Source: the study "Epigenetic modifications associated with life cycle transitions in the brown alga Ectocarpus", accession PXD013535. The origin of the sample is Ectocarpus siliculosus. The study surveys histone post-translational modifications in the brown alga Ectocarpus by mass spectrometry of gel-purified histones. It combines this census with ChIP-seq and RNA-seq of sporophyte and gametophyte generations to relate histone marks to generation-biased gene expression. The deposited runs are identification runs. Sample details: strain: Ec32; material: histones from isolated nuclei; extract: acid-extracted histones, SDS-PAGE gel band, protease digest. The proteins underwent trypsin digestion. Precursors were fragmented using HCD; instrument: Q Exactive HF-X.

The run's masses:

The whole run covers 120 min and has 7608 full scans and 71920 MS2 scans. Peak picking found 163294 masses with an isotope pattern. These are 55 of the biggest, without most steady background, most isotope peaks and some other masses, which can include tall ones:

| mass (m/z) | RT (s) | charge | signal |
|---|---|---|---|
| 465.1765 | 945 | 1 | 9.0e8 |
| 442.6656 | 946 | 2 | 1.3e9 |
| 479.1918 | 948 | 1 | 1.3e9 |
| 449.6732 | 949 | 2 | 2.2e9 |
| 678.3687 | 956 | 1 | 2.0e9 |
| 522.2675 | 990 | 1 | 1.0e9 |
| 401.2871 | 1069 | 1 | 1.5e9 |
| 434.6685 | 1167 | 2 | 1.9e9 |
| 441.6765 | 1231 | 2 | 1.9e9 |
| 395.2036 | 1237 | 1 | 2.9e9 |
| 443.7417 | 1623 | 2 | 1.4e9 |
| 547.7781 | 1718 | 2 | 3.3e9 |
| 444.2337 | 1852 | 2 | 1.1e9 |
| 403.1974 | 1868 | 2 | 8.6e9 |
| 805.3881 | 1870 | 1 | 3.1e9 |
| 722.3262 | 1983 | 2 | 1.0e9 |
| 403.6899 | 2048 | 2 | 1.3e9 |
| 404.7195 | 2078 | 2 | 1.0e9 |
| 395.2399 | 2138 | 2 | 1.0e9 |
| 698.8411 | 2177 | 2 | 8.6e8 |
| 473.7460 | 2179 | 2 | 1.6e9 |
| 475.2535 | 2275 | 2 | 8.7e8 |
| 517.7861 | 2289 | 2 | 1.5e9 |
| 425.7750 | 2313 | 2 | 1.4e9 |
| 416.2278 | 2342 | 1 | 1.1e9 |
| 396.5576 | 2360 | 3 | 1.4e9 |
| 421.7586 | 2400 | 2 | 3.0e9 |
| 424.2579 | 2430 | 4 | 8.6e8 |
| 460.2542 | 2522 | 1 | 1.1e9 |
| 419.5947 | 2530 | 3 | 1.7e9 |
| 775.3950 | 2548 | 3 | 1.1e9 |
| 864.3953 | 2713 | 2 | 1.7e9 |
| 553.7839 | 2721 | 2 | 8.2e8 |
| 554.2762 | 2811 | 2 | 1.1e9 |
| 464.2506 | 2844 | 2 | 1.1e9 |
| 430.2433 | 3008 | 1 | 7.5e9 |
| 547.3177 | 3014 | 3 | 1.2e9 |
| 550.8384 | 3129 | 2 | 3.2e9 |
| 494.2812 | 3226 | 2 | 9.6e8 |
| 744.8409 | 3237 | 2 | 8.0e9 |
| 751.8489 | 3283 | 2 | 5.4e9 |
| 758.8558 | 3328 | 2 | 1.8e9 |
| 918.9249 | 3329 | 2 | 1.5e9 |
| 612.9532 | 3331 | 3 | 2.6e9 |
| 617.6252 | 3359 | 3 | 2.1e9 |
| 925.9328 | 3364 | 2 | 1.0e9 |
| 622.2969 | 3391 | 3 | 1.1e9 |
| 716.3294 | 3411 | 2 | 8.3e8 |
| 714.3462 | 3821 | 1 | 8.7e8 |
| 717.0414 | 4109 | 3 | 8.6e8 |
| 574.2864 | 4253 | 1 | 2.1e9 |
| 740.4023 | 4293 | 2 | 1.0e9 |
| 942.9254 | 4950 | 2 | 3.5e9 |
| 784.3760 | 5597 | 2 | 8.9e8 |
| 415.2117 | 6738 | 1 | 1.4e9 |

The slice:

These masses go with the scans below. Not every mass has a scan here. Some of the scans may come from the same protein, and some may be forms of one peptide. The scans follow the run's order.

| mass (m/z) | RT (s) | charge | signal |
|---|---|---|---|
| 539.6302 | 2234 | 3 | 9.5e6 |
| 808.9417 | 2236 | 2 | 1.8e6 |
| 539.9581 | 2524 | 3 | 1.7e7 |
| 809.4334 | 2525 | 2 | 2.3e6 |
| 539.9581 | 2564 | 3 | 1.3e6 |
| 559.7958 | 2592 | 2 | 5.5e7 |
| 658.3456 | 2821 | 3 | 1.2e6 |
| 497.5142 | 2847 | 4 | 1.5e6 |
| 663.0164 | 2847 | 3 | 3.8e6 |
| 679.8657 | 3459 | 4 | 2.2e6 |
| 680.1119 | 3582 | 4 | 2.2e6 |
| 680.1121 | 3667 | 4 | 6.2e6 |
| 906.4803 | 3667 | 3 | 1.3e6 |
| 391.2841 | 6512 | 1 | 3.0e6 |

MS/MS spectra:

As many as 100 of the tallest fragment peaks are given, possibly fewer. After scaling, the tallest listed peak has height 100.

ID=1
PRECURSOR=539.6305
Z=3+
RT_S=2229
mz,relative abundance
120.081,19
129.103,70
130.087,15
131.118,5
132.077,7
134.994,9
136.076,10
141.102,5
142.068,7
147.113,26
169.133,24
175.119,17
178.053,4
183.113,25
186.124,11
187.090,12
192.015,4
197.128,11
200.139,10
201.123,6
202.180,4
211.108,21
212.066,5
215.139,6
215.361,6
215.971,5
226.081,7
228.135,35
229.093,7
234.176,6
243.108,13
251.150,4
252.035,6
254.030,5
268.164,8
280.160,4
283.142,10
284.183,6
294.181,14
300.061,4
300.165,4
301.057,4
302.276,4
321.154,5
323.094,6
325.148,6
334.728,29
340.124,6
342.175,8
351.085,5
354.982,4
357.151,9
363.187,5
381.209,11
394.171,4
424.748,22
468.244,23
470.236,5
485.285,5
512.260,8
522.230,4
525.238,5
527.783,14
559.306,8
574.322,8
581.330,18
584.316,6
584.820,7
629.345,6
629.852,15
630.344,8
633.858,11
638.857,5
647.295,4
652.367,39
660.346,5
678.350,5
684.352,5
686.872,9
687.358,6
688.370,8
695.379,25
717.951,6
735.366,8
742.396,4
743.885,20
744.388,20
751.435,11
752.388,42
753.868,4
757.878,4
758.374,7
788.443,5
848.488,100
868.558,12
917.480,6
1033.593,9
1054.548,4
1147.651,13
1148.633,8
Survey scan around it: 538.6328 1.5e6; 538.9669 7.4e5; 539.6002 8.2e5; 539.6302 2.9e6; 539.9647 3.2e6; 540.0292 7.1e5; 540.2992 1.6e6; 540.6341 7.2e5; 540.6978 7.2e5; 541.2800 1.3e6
Assignments: y1 +K = 147.11, y2 +F = 294.18, y3 +S = 381.21, y4 +S = 468.24, y5 +L = 581.33, y6 +A = 652.37, y7 +V = 751.44, y8 +P = 848.49, y8++ = 424.75, y10 +GK = 1033.59, y11 +N = 1147.65, y11++ = 574.32, y13++ +NQ = 695.38, b2 +LN = 228.14, b3 +N = 342.18, b4 +Q = 470.24, y1-H2O = 129.10, y1-NH3 = 130.09, y12-H2O++ = 629.35, y13-NH3++ = 686.87, y14-NH3++ = 743.89, b2-NH3 = 211.11, b3-NH3 = 325.15, a2 = 200.14, int. PV-CO = 169.13, int. LS-H2O = 183.11, int. GK = 186.12, int. PV = 197.13, int. LS = 201.12, int. NN = 229.09, int. NQ = 243.11, int. PVA = 268.16, int. NGK = 300.17, int. NNQ = 357.15, Imm-F = 120.08, y14-NH3++ M+1 = 744.39
Leading candidate: LNNQNGKPVALSSFK, 0.99

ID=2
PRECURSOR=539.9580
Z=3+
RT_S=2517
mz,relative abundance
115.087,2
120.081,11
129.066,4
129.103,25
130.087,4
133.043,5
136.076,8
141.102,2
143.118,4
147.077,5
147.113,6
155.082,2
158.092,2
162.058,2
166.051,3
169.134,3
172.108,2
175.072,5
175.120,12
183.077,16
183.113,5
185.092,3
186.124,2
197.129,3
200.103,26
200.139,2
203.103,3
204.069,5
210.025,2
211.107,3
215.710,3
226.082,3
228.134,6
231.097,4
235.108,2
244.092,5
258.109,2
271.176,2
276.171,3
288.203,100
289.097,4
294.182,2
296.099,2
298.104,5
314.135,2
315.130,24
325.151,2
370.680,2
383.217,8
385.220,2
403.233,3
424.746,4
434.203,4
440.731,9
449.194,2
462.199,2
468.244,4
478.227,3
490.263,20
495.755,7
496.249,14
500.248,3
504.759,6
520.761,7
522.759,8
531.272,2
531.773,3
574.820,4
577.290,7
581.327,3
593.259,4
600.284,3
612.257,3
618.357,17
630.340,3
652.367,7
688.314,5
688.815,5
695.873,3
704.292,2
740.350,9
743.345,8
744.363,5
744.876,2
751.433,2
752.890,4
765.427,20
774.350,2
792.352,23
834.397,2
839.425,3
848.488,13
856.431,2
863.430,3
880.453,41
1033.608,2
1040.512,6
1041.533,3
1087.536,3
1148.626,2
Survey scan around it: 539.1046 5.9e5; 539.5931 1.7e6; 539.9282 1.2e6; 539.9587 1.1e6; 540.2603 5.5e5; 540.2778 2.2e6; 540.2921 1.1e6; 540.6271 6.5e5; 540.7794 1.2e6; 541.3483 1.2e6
Relative to scan 1, this peptide measures about 0.98 Da heavier. Recurring here: scan 1's y2, y4, y5, y6, y7, y8, y8++ and y10. Shifted by that mass, divided by the ion's charge: that scan's y11 to 1148.63, y11++ to 574.82, y13++ to 695.87.
Assignments: y1 +K = 147.11, y2 +F = 294.18, y4 +SS = 468.24, y5 +L = 581.33, y6 +A = 652.37, y7 +V = 751.43, y8 +P = 848.49, y8++ = 424.75, y10 +GK = 1033.61, y11 +N[Deamidated] = 1148.63, y11++ = 574.82, y13++ +NQ = 695.87, y14++ +N = 752.89, b2 +LN = 228.13, y1-H2O = 129.10, y1-NH3 = 130.09, y2-H2O = 276.17, y12-NH3++ = 630.34, b2-NH3 = 211.11, b3-NH3 = 325.15, a2 = 200.14, Imm-F = 120.08
Leading candidate: LNNQN[Deamidated]GKPVALSSFK, 0.90

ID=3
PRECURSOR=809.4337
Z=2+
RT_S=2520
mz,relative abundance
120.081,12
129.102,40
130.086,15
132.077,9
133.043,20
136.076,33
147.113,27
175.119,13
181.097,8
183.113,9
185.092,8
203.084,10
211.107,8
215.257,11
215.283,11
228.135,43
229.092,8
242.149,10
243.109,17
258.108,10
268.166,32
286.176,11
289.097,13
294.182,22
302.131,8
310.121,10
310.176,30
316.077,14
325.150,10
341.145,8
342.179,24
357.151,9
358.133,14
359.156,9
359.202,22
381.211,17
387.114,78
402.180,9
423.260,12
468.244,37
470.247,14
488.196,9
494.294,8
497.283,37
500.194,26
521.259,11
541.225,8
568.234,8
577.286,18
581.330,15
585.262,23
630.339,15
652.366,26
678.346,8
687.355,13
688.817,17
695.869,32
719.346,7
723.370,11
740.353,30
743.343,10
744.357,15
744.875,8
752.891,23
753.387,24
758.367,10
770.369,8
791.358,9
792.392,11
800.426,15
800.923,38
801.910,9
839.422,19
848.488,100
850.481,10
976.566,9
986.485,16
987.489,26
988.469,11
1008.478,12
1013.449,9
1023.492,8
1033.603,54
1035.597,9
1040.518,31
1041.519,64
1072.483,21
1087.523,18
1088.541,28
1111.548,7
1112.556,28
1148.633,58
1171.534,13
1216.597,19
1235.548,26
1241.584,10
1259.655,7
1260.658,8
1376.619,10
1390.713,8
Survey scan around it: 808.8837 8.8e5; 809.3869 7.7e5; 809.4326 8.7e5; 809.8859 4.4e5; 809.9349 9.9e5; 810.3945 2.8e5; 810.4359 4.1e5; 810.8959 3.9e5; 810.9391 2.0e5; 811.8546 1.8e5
Same neutral mass as scan 2, at another charge and at about the same time. Shared peaks include that scan's y4, y5, y6, y8, y10, y11, y13++ and y14++.
Assignments: y1 +K = 147.11, y2 +F = 294.18, y3 +S = 381.21, y4 +S = 468.24, y5 +L = 581.33, y6 +A = 652.37, y8 +PV = 848.49, y10 +GK = 1033.60, y11 +N[Deamidated] = 1148.63, y13++ +NQ = 695.87, y14++ +N = 752.89, b2 +LN = 228.14, b3 +N = 342.18, b5 +QN[Deamidated] = 585.26, b7 +GK = 770.37, y1-H2O = 129.10, y1-NH3 = 130.09, y12-NH3 = 1259.66, y12-NH3++ = 630.34, y13-NH3++ = 687.36, b2-NH3 = 211.11, b3-NH3 = 325.15, b5-NH3 = 568.23, precursor-H2O++ = 800.43, precursor-NH3++ = 800.92, int. PVA = 268.17, int. NNQ = 357.15, int. NQN[Deamidated] = 358.13, Imm-F = 120.08, y14++ M+1 = 753.39, y12-NH3 M+1 = 1260.66
Leading candidate: LNNQN[Deamidated]GKPVALSSFK, 0.99

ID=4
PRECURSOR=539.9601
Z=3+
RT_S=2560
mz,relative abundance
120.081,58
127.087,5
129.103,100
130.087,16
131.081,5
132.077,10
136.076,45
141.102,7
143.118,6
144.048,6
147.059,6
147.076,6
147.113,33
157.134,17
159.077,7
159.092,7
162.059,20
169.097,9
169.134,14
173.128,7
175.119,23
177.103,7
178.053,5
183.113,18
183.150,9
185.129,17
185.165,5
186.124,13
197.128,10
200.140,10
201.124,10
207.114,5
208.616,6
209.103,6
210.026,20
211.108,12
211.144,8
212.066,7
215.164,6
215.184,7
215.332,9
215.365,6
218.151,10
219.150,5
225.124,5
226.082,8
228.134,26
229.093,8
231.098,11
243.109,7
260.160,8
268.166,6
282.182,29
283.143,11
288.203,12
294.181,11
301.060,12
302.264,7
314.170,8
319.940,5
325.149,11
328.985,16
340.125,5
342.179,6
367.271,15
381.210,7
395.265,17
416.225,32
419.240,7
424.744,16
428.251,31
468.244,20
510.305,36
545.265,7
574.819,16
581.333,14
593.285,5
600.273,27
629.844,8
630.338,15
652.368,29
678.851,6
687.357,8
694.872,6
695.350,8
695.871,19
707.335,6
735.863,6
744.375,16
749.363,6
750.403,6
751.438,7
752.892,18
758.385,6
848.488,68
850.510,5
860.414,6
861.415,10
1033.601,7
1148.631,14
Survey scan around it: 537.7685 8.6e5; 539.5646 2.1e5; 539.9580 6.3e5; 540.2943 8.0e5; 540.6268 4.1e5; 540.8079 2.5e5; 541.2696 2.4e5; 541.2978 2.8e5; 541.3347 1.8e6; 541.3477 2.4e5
The same neutral mass as scan 3, at another charge. The peaks in common include scan 3's y4, y5, y6, y8, y10, y11, y13++ and y14++.
Assignments: y1 +K = 147.11, y2 +F = 294.18, y3 +S = 381.21, y4 +S = 468.24, y5 +L = 581.33, y6 +A = 652.37, y7 +V = 751.44, y8 +P = 848.49, y8++ = 424.74, y10 +GK = 1033.60, y11 +N[Deamidated] = 1148.63, y11++ = 574.82, y13++ +NQ = 695.87, y14++ +N = 752.89, b2 +LN = 228.13, b3 +N = 342.18, y1-H2O = 129.10, y1-NH3 = 130.09, y12-H2O++ = 629.84, y12-NH3++ = 630.34, y13-NH3++ = 687.36, y14-NH3++ = 744.38, b2-NH3 = 211.11, b3-NH3 = 325.15, a2 = 200.14, int. PVA = 268.17, Imm-F = 120.08
Leading candidate: LNNQN[Deamidated]GKPVALSSFK, 0.99

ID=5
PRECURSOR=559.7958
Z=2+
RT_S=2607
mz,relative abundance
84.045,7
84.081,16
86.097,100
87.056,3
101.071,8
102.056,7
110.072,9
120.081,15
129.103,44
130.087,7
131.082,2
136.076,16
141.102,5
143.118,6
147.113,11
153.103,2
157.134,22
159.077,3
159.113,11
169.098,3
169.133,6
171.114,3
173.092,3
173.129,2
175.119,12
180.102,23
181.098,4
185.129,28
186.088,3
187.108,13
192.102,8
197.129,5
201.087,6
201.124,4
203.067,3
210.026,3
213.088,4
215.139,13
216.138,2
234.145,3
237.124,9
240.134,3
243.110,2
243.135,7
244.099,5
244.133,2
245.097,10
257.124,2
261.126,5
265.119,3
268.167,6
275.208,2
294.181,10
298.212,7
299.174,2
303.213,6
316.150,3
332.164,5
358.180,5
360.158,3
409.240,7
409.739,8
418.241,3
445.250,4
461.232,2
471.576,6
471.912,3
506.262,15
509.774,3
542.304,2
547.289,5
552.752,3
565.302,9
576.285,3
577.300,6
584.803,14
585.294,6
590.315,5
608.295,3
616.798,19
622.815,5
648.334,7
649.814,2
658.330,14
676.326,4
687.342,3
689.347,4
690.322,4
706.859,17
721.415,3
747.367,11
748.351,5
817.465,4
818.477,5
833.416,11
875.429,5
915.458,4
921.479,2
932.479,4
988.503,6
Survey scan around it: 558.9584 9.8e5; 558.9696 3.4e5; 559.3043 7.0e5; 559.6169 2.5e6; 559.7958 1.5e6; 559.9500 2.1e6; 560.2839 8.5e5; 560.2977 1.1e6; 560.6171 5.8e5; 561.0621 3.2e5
Assignments: y1 +K = 147.11, y2 +F = 294.18, y4 +PD = 506.26, y5 +A = 577.30, y6 +A = 648.33, y8 +GQ = 833.42, y9 +V = 932.48, b2 +VS = 187.11, y1-H2O = 129.10, y1-NH3 = 130.09, y9-NH3 = 915.46, b2-H2O = 169.10, b3-H2O = 268.17, a2 = 159.11, Imm-Q-NH3 = 84.05, Imm-K-NH3 = 84.08, Imm-Q = 101.07, Imm-F = 120.08
Leading candidate: VSVGQAAPDFK, 0.99

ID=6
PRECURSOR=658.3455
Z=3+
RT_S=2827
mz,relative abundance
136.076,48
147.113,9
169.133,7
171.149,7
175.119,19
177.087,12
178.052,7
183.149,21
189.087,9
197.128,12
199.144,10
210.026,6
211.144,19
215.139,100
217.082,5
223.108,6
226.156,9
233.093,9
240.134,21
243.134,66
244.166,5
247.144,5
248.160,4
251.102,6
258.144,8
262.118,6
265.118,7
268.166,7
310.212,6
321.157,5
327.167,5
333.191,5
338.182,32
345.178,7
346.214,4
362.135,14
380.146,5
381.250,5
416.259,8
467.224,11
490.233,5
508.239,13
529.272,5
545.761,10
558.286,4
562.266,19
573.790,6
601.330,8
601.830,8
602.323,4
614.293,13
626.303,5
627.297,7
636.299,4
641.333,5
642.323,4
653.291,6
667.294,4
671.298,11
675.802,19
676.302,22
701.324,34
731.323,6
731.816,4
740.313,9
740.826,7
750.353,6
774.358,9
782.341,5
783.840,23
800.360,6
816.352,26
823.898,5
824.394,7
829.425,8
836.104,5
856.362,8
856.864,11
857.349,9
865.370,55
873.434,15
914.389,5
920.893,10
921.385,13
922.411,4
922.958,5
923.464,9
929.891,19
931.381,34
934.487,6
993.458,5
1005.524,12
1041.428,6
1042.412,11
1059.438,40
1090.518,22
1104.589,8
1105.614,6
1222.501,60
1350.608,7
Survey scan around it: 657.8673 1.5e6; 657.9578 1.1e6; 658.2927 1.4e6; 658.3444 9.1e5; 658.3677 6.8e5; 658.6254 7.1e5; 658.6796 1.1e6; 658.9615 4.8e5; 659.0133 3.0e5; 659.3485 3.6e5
Assignments: y1 +K = 147.11, y2 +T = 248.16, y5 +PGC[Carbamidomethyl] = 562.27, y7 +ST = 750.35, y8 +D = 865.37, y9 +K = 993.46, y10 +P = 1090.52, y10++ = 545.76, y11++ +Y = 627.30, y13++ +FF = 774.36, y14++ +V = 823.90, y15++ +V = 873.43, y16++ +V = 922.96, b2-NH3 = 211.14, b3-NH3 = 310.21, Imm-Y = 136.08, y14++ M+1 = 824.39, y16++ M+1 = 923.46
Leading candidate: KVVVFFYPKDSTPGC[Carbamidomethyl]TK, 0.99
Another precursor seems to contribute: LPVASLKEAGATSA, 2+, precursor 657.87. Ions: y2 = 177.09, b4 = 381.25, y10 = 934.49, y11 = 1005.52, y12 = 1104.59

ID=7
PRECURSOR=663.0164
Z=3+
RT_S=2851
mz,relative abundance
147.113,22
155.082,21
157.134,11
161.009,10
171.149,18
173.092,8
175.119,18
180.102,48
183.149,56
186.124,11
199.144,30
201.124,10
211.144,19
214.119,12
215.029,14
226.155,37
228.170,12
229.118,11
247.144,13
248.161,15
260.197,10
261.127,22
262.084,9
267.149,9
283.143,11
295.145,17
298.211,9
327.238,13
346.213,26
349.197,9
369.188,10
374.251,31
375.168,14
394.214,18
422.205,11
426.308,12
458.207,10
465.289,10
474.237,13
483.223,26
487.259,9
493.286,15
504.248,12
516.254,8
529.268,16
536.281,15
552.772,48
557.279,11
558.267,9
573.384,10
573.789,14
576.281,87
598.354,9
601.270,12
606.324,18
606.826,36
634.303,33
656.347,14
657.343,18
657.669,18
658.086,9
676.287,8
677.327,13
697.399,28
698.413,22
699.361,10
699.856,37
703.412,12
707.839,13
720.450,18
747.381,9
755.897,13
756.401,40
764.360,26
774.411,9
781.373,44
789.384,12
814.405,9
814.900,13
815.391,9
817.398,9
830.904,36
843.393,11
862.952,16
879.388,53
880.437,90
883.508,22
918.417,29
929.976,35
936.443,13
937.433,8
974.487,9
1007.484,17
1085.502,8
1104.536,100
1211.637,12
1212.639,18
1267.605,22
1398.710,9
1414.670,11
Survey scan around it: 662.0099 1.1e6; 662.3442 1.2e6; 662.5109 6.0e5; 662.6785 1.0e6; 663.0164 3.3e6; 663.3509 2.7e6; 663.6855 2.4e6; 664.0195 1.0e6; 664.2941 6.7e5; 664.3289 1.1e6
Against scan 6, the neutral mass is about 14.01 Da heavier. Moved by the same mass: that scan's y5 to 576.28, y7 to 764.36, y8 to 879.39, y9 to 1007.48, y10 to 1104.54.
Assignments: y3 +C[Carbamidomethyl]TK[Methyl] = 422.21, y5 +PG = 576.28, y6 +T = 677.33, y7 +S = 764.36, y8 +D = 879.39, y9 +K = 1007.48, y9++ = 504.25, y10 +P = 1104.54, y10++ = 552.77, y11 +Y = 1267.61, y11++ = 634.30, y12 +F = 1414.67, y12++ = 707.84, y13++ +F = 781.37, y14++ +V = 830.90, y15++ +V = 880.44, y16++ +V = 929.98, b2 +KV = 228.17, b3 +V = 327.24, b4 +V = 426.31, b6 +FF = 720.45, b7 +Y = 883.51, y5-H2O = 558.27, b2-NH3 = 211.14, b6-NH3 = 703.41, b14-H2O++ = 774.41, precursor-NH3+++ = 657.34, int. PG = 155.08, int. VV-CO = 171.15, int. VV = 199.14, int. PK = 226.16, int. VF = 247.14, int. C[Carbamidomethyl]T = 262.08, int. FF-CO = 267.15, int. FF = 295.15, int. VVV = 298.21, int. VVF = 346.21, int. VFF = 394.21, int. FFY = 458.21, int. VFFY = 557.28
Leading candidate: KVVVFFYPKDSTPGC[Carbamidomethyl]TK[Methyl], 0.99

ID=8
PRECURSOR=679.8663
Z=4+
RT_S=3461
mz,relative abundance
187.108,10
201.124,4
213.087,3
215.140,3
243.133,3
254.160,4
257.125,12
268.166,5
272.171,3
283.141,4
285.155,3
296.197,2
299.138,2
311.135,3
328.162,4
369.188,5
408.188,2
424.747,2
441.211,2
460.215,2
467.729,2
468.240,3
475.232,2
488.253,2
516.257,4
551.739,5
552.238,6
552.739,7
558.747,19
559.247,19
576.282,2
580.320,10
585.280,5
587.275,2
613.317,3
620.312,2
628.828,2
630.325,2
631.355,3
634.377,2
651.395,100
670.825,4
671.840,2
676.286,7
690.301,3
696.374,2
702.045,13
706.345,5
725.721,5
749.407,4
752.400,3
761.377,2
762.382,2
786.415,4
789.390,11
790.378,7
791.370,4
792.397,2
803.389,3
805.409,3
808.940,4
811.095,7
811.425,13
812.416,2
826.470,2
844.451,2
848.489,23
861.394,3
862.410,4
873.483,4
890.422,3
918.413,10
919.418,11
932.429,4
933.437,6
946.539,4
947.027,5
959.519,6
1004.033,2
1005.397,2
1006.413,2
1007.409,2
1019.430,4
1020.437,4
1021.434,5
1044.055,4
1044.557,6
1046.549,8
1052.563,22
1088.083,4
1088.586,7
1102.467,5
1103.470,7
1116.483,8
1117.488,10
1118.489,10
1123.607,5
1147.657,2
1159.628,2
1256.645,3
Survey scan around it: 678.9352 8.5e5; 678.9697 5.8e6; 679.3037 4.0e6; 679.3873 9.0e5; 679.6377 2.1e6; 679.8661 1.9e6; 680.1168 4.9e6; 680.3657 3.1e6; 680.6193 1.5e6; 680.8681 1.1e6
Relative to scan 1, the neutral mass is about 1099.57 Da heavier. Recurring here: that scan's y4, y8, y8++ and y11.
Assignments: y4 = 468.24, y8 = 848.49, y8++ = 424.75, y11 +NGK = 1147.66, y14++ +NNQ = 752.40, y15++ +L = 808.94, y17+++ +FK = 631.36, y18++ +D = 1004.03, y19++ +P = 1052.56, y19+++ = 702.05, y20++ +A = 1088.08, y20+++ = 725.72, y21++ +A = 1123.61, y21+++ = 749.41, y23+++ +GQ = 811.10, b2 +VS = 187.11, y19-NH3++ = 1044.06, b3-H2O = 268.17, b23-H2O++ = 1159.63, int. GQA = 257.13, int. VGQ = 285.16, int. GQAA = 328.16, int. PDFK = 488.25, y23+++ M+1 = 811.43, y19-NH3++ M+1 = 1044.56, y20++ M+1 = 1088.59
Leading candidate: VSVGQAAPDFKLNNQNGKPVALSSFK, 0.90

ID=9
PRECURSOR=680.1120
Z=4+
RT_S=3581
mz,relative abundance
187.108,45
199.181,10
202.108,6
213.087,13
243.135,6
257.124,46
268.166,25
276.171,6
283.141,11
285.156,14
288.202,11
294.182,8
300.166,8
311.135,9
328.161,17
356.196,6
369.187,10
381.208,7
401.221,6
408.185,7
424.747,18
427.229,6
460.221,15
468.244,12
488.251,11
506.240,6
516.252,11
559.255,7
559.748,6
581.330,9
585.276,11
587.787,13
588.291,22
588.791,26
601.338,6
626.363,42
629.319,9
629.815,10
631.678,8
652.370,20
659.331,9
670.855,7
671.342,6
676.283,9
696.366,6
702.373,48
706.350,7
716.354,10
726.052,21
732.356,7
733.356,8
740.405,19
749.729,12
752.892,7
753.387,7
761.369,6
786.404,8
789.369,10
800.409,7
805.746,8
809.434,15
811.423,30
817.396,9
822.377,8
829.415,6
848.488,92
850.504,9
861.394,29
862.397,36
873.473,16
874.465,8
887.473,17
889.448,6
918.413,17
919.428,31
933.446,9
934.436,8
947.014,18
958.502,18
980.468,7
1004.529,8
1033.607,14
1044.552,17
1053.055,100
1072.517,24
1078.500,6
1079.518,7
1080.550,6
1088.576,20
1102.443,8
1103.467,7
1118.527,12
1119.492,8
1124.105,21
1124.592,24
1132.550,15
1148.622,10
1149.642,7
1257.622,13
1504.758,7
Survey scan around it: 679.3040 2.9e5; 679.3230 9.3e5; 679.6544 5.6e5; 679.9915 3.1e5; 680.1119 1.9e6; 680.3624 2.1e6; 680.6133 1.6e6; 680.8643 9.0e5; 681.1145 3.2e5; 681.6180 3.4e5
Against scan 8, this peptide measures about 0.98 Da heavier. Shared peaks include scan 8's b2, y4, y8 and y8++. Moved by the same mass, divided by the ion's charge: scan 8's y11 to 1148.62, y14++ to 752.89, y15++ to 809.43, y17+++ to 631.68, y18++ to 1004.53.
Assignments: y2 +FK = 294.18, y4 +SS = 468.24, y5 +L = 581.33, y6 +A = 652.37, y8 +PV = 848.49, y8++ = 424.75, y10 +GK = 1033.61, y11 +N[Deamidated] = 1148.62, y14++ +NNQ = 752.89, y15++ +L = 809.43, y16++ +K = 873.47, y17++ +F = 947.01, y17+++ = 631.68, y18++ +D = 1004.53, y19++ +P = 1053.06, y19+++ = 702.37, y20++ +A = 1088.58, y20+++ = 726.05, y21+++ +A = 749.73, y23+++ +GQ = 811.42, b2 +VS = 187.11, y2-H2O = 276.17, y19-NH3++ = 1044.55, b3-H2O = 268.17, int. PD = 213.09, int. GQA = 257.12, int. VGQ = 285.16, int. GQAA = 328.16, int. PDFK = 488.25, int. PDFKL = 601.34
Leading candidate: VSVGQAAPDFKLNNQN[Deamidated]GKPVALSSFK, 0.90

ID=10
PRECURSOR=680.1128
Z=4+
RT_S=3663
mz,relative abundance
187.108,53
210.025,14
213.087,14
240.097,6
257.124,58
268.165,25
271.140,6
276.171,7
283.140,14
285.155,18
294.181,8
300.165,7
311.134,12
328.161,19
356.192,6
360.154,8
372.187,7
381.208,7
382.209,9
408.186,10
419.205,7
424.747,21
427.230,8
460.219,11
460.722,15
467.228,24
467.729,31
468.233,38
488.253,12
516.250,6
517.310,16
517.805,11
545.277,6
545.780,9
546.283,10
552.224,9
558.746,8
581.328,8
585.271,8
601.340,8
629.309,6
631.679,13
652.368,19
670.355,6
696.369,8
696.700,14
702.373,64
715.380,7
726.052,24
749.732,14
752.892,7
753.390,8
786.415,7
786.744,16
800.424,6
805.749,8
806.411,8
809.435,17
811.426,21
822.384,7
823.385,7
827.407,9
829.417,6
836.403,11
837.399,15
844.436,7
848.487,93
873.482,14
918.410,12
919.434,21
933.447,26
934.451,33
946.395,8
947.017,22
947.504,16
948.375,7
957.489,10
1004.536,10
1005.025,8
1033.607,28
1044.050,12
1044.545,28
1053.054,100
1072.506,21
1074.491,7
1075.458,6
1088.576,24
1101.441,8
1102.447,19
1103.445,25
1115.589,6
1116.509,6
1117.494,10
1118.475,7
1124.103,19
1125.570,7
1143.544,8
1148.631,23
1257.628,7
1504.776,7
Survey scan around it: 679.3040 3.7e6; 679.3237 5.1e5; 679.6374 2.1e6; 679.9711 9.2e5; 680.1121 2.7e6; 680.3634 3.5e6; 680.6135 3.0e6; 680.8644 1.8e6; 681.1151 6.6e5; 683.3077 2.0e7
The same precursor as scan 9. The peaks in common include that scan's y17+++, y18++, y19++, y19+++, y20++, y20+++, y21+++ and y23+++.
Assignments: y2 +FK = 294.18, y3 +S = 381.21, y5 +LS = 581.33, y6 +A = 652.37, y8 +PV = 848.49, y8++ = 424.75, y10 +GK = 1033.61, y10++ = 517.31, y11 +N[Deamidated] = 1148.63, y14 +NNQ = 1504.78, y14++ = 752.89, y15++ +L = 809.44, y16++ +K = 873.48, y17++ +F = 947.02, y17+++ = 631.68, y18++ +D = 1004.54, y19++ +P = 1053.05, y19+++ = 702.37, y20++ +A = 1088.58, y20+++ = 726.05, y21++ +A = 1124.10, y21+++ = 749.73, y23+++ +GQ = 811.43, b2 +VS = 187.11, y2-H2O = 276.17, y15-H2O++ = 800.42, y19-H2O++ = 1044.05, y19-NH3++ = 1044.55, y21-NH3++ = 1115.59, b3-H2O = 268.17, int. PD = 213.09, int. GQA = 257.12, int. QAA = 271.14, int. VGQ = 285.16, int. GQAA = 328.16, int. VGQA = 356.19, int. PDF = 360.15, int. SVGQ = 372.19, int. PDFK = 488.25, int. PDFKLN = 715.38, y14++ M+1 = 753.39
Leading candidate: VSVGQAAPDFKLNNQN[Deamidated]GKPVALSSFK, 0.98

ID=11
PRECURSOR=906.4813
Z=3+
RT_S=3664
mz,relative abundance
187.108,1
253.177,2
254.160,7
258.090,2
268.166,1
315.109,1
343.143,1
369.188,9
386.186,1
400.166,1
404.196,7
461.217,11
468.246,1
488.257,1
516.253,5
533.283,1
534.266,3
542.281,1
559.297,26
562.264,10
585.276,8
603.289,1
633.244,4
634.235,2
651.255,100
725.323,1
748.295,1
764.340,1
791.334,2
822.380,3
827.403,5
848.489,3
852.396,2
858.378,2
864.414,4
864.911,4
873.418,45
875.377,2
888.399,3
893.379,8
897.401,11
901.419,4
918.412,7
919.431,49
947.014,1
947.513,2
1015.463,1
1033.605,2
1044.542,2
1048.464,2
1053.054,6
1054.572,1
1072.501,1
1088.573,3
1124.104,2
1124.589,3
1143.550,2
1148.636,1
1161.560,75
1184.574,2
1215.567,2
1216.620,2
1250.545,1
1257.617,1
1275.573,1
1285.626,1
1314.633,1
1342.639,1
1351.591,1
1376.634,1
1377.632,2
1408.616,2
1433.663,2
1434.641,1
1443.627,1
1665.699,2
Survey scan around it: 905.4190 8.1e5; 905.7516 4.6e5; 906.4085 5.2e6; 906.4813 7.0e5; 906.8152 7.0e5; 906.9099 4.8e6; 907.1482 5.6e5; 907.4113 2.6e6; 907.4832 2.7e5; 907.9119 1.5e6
The same neutral mass as scan 10, at another charge and at about the same time. The peaks in common include that scan's b2, y8, y10, y11, y17++, y19++ and y20++.
Assignments: y4 = 468.25, y8 = 848.49, y10 +GK = 1033.61, y11 +N[Deamidated] = 1148.64, y17++ = 947.01, y19++ +PD = 1053.05, y20++ +A = 1088.57, b2 +VS = 187.11, y19-NH3++ = 1044.54, b3-H2O = 268.17, b11-NH3++ = 542.28, y17++ M+1 = 947.51
Leading candidate: VSVGQAAPDFKLNNQN[Deamidated]GKPVALSSFK, 0.85; alternatively something unlisted, 0.15

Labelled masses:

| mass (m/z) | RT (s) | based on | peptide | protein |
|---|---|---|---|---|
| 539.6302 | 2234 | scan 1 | LNNQNGKPVALSSFK | thioredoxin-dependent peroxiredoxin (D8LJF6) |
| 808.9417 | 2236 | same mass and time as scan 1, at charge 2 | LNNQNGKPVALSSFK | thioredoxin-dependent peroxiredoxin (D8LJF6) |
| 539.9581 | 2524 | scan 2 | LNNQN[Deamidated]GKPVALSSFK | thioredoxin-dependent peroxiredoxin (D8LJF6) |
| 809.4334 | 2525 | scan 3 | LNNQN[Deamidated]GKPVALSSFK | thioredoxin-dependent peroxiredoxin (D8LJF6) |
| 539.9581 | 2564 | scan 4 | LNNQN[Deamidated]GKPVALSSFK | thioredoxin-dependent peroxiredoxin (D8LJF6) |
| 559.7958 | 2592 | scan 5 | VSVGQAAPDFK | thioredoxin-dependent peroxiredoxin (D8LJF6) |
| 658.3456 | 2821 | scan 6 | KVVVFFYPKDSTPGC[Carbamidomethyl]TK | thioredoxin-dependent peroxiredoxin (D8LJF6) |
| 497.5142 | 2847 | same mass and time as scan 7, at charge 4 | KVVVFFYPKDSTPGC[Carbamidomethyl]TK[Methyl] | thioredoxin-dependent peroxiredoxin (D8LJF6) |
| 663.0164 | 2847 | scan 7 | KVVVFFYPKDSTPGC[Carbamidomethyl]TK[Methyl] | thioredoxin-dependent peroxiredoxin (D8LJF6) |
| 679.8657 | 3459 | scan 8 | VSVGQAAPDFKLNNQNGKPVALSSFK | thioredoxin-dependent peroxiredoxin (D8LJF6) |
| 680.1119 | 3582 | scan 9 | VSVGQAAPDFKLNNQN[Deamidated]GKPVALSSFK | thioredoxin-dependent peroxiredoxin (D8LJF6) |
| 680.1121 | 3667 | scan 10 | VSVGQAAPDFKLNNQN[Deamidated]GKPVALSSFK | thioredoxin-dependent peroxiredoxin (D8LJF6) |
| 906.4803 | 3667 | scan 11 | VSVGQAAPDFKLNNQN[Deamidated]GKPVALSSFK | thioredoxin-dependent peroxiredoxin (D8LJF6) |
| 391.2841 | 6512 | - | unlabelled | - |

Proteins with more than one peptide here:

- Scans 1, 2, 3, 4, 5, 6, 7, 8, 9, 10 and 11: 4 peptides of thioredoxin-dependent peroxiredoxin (Esi_0254_0022, D8LJF6). These scans cover residues 2-27 and 31-47 of its 147 residues.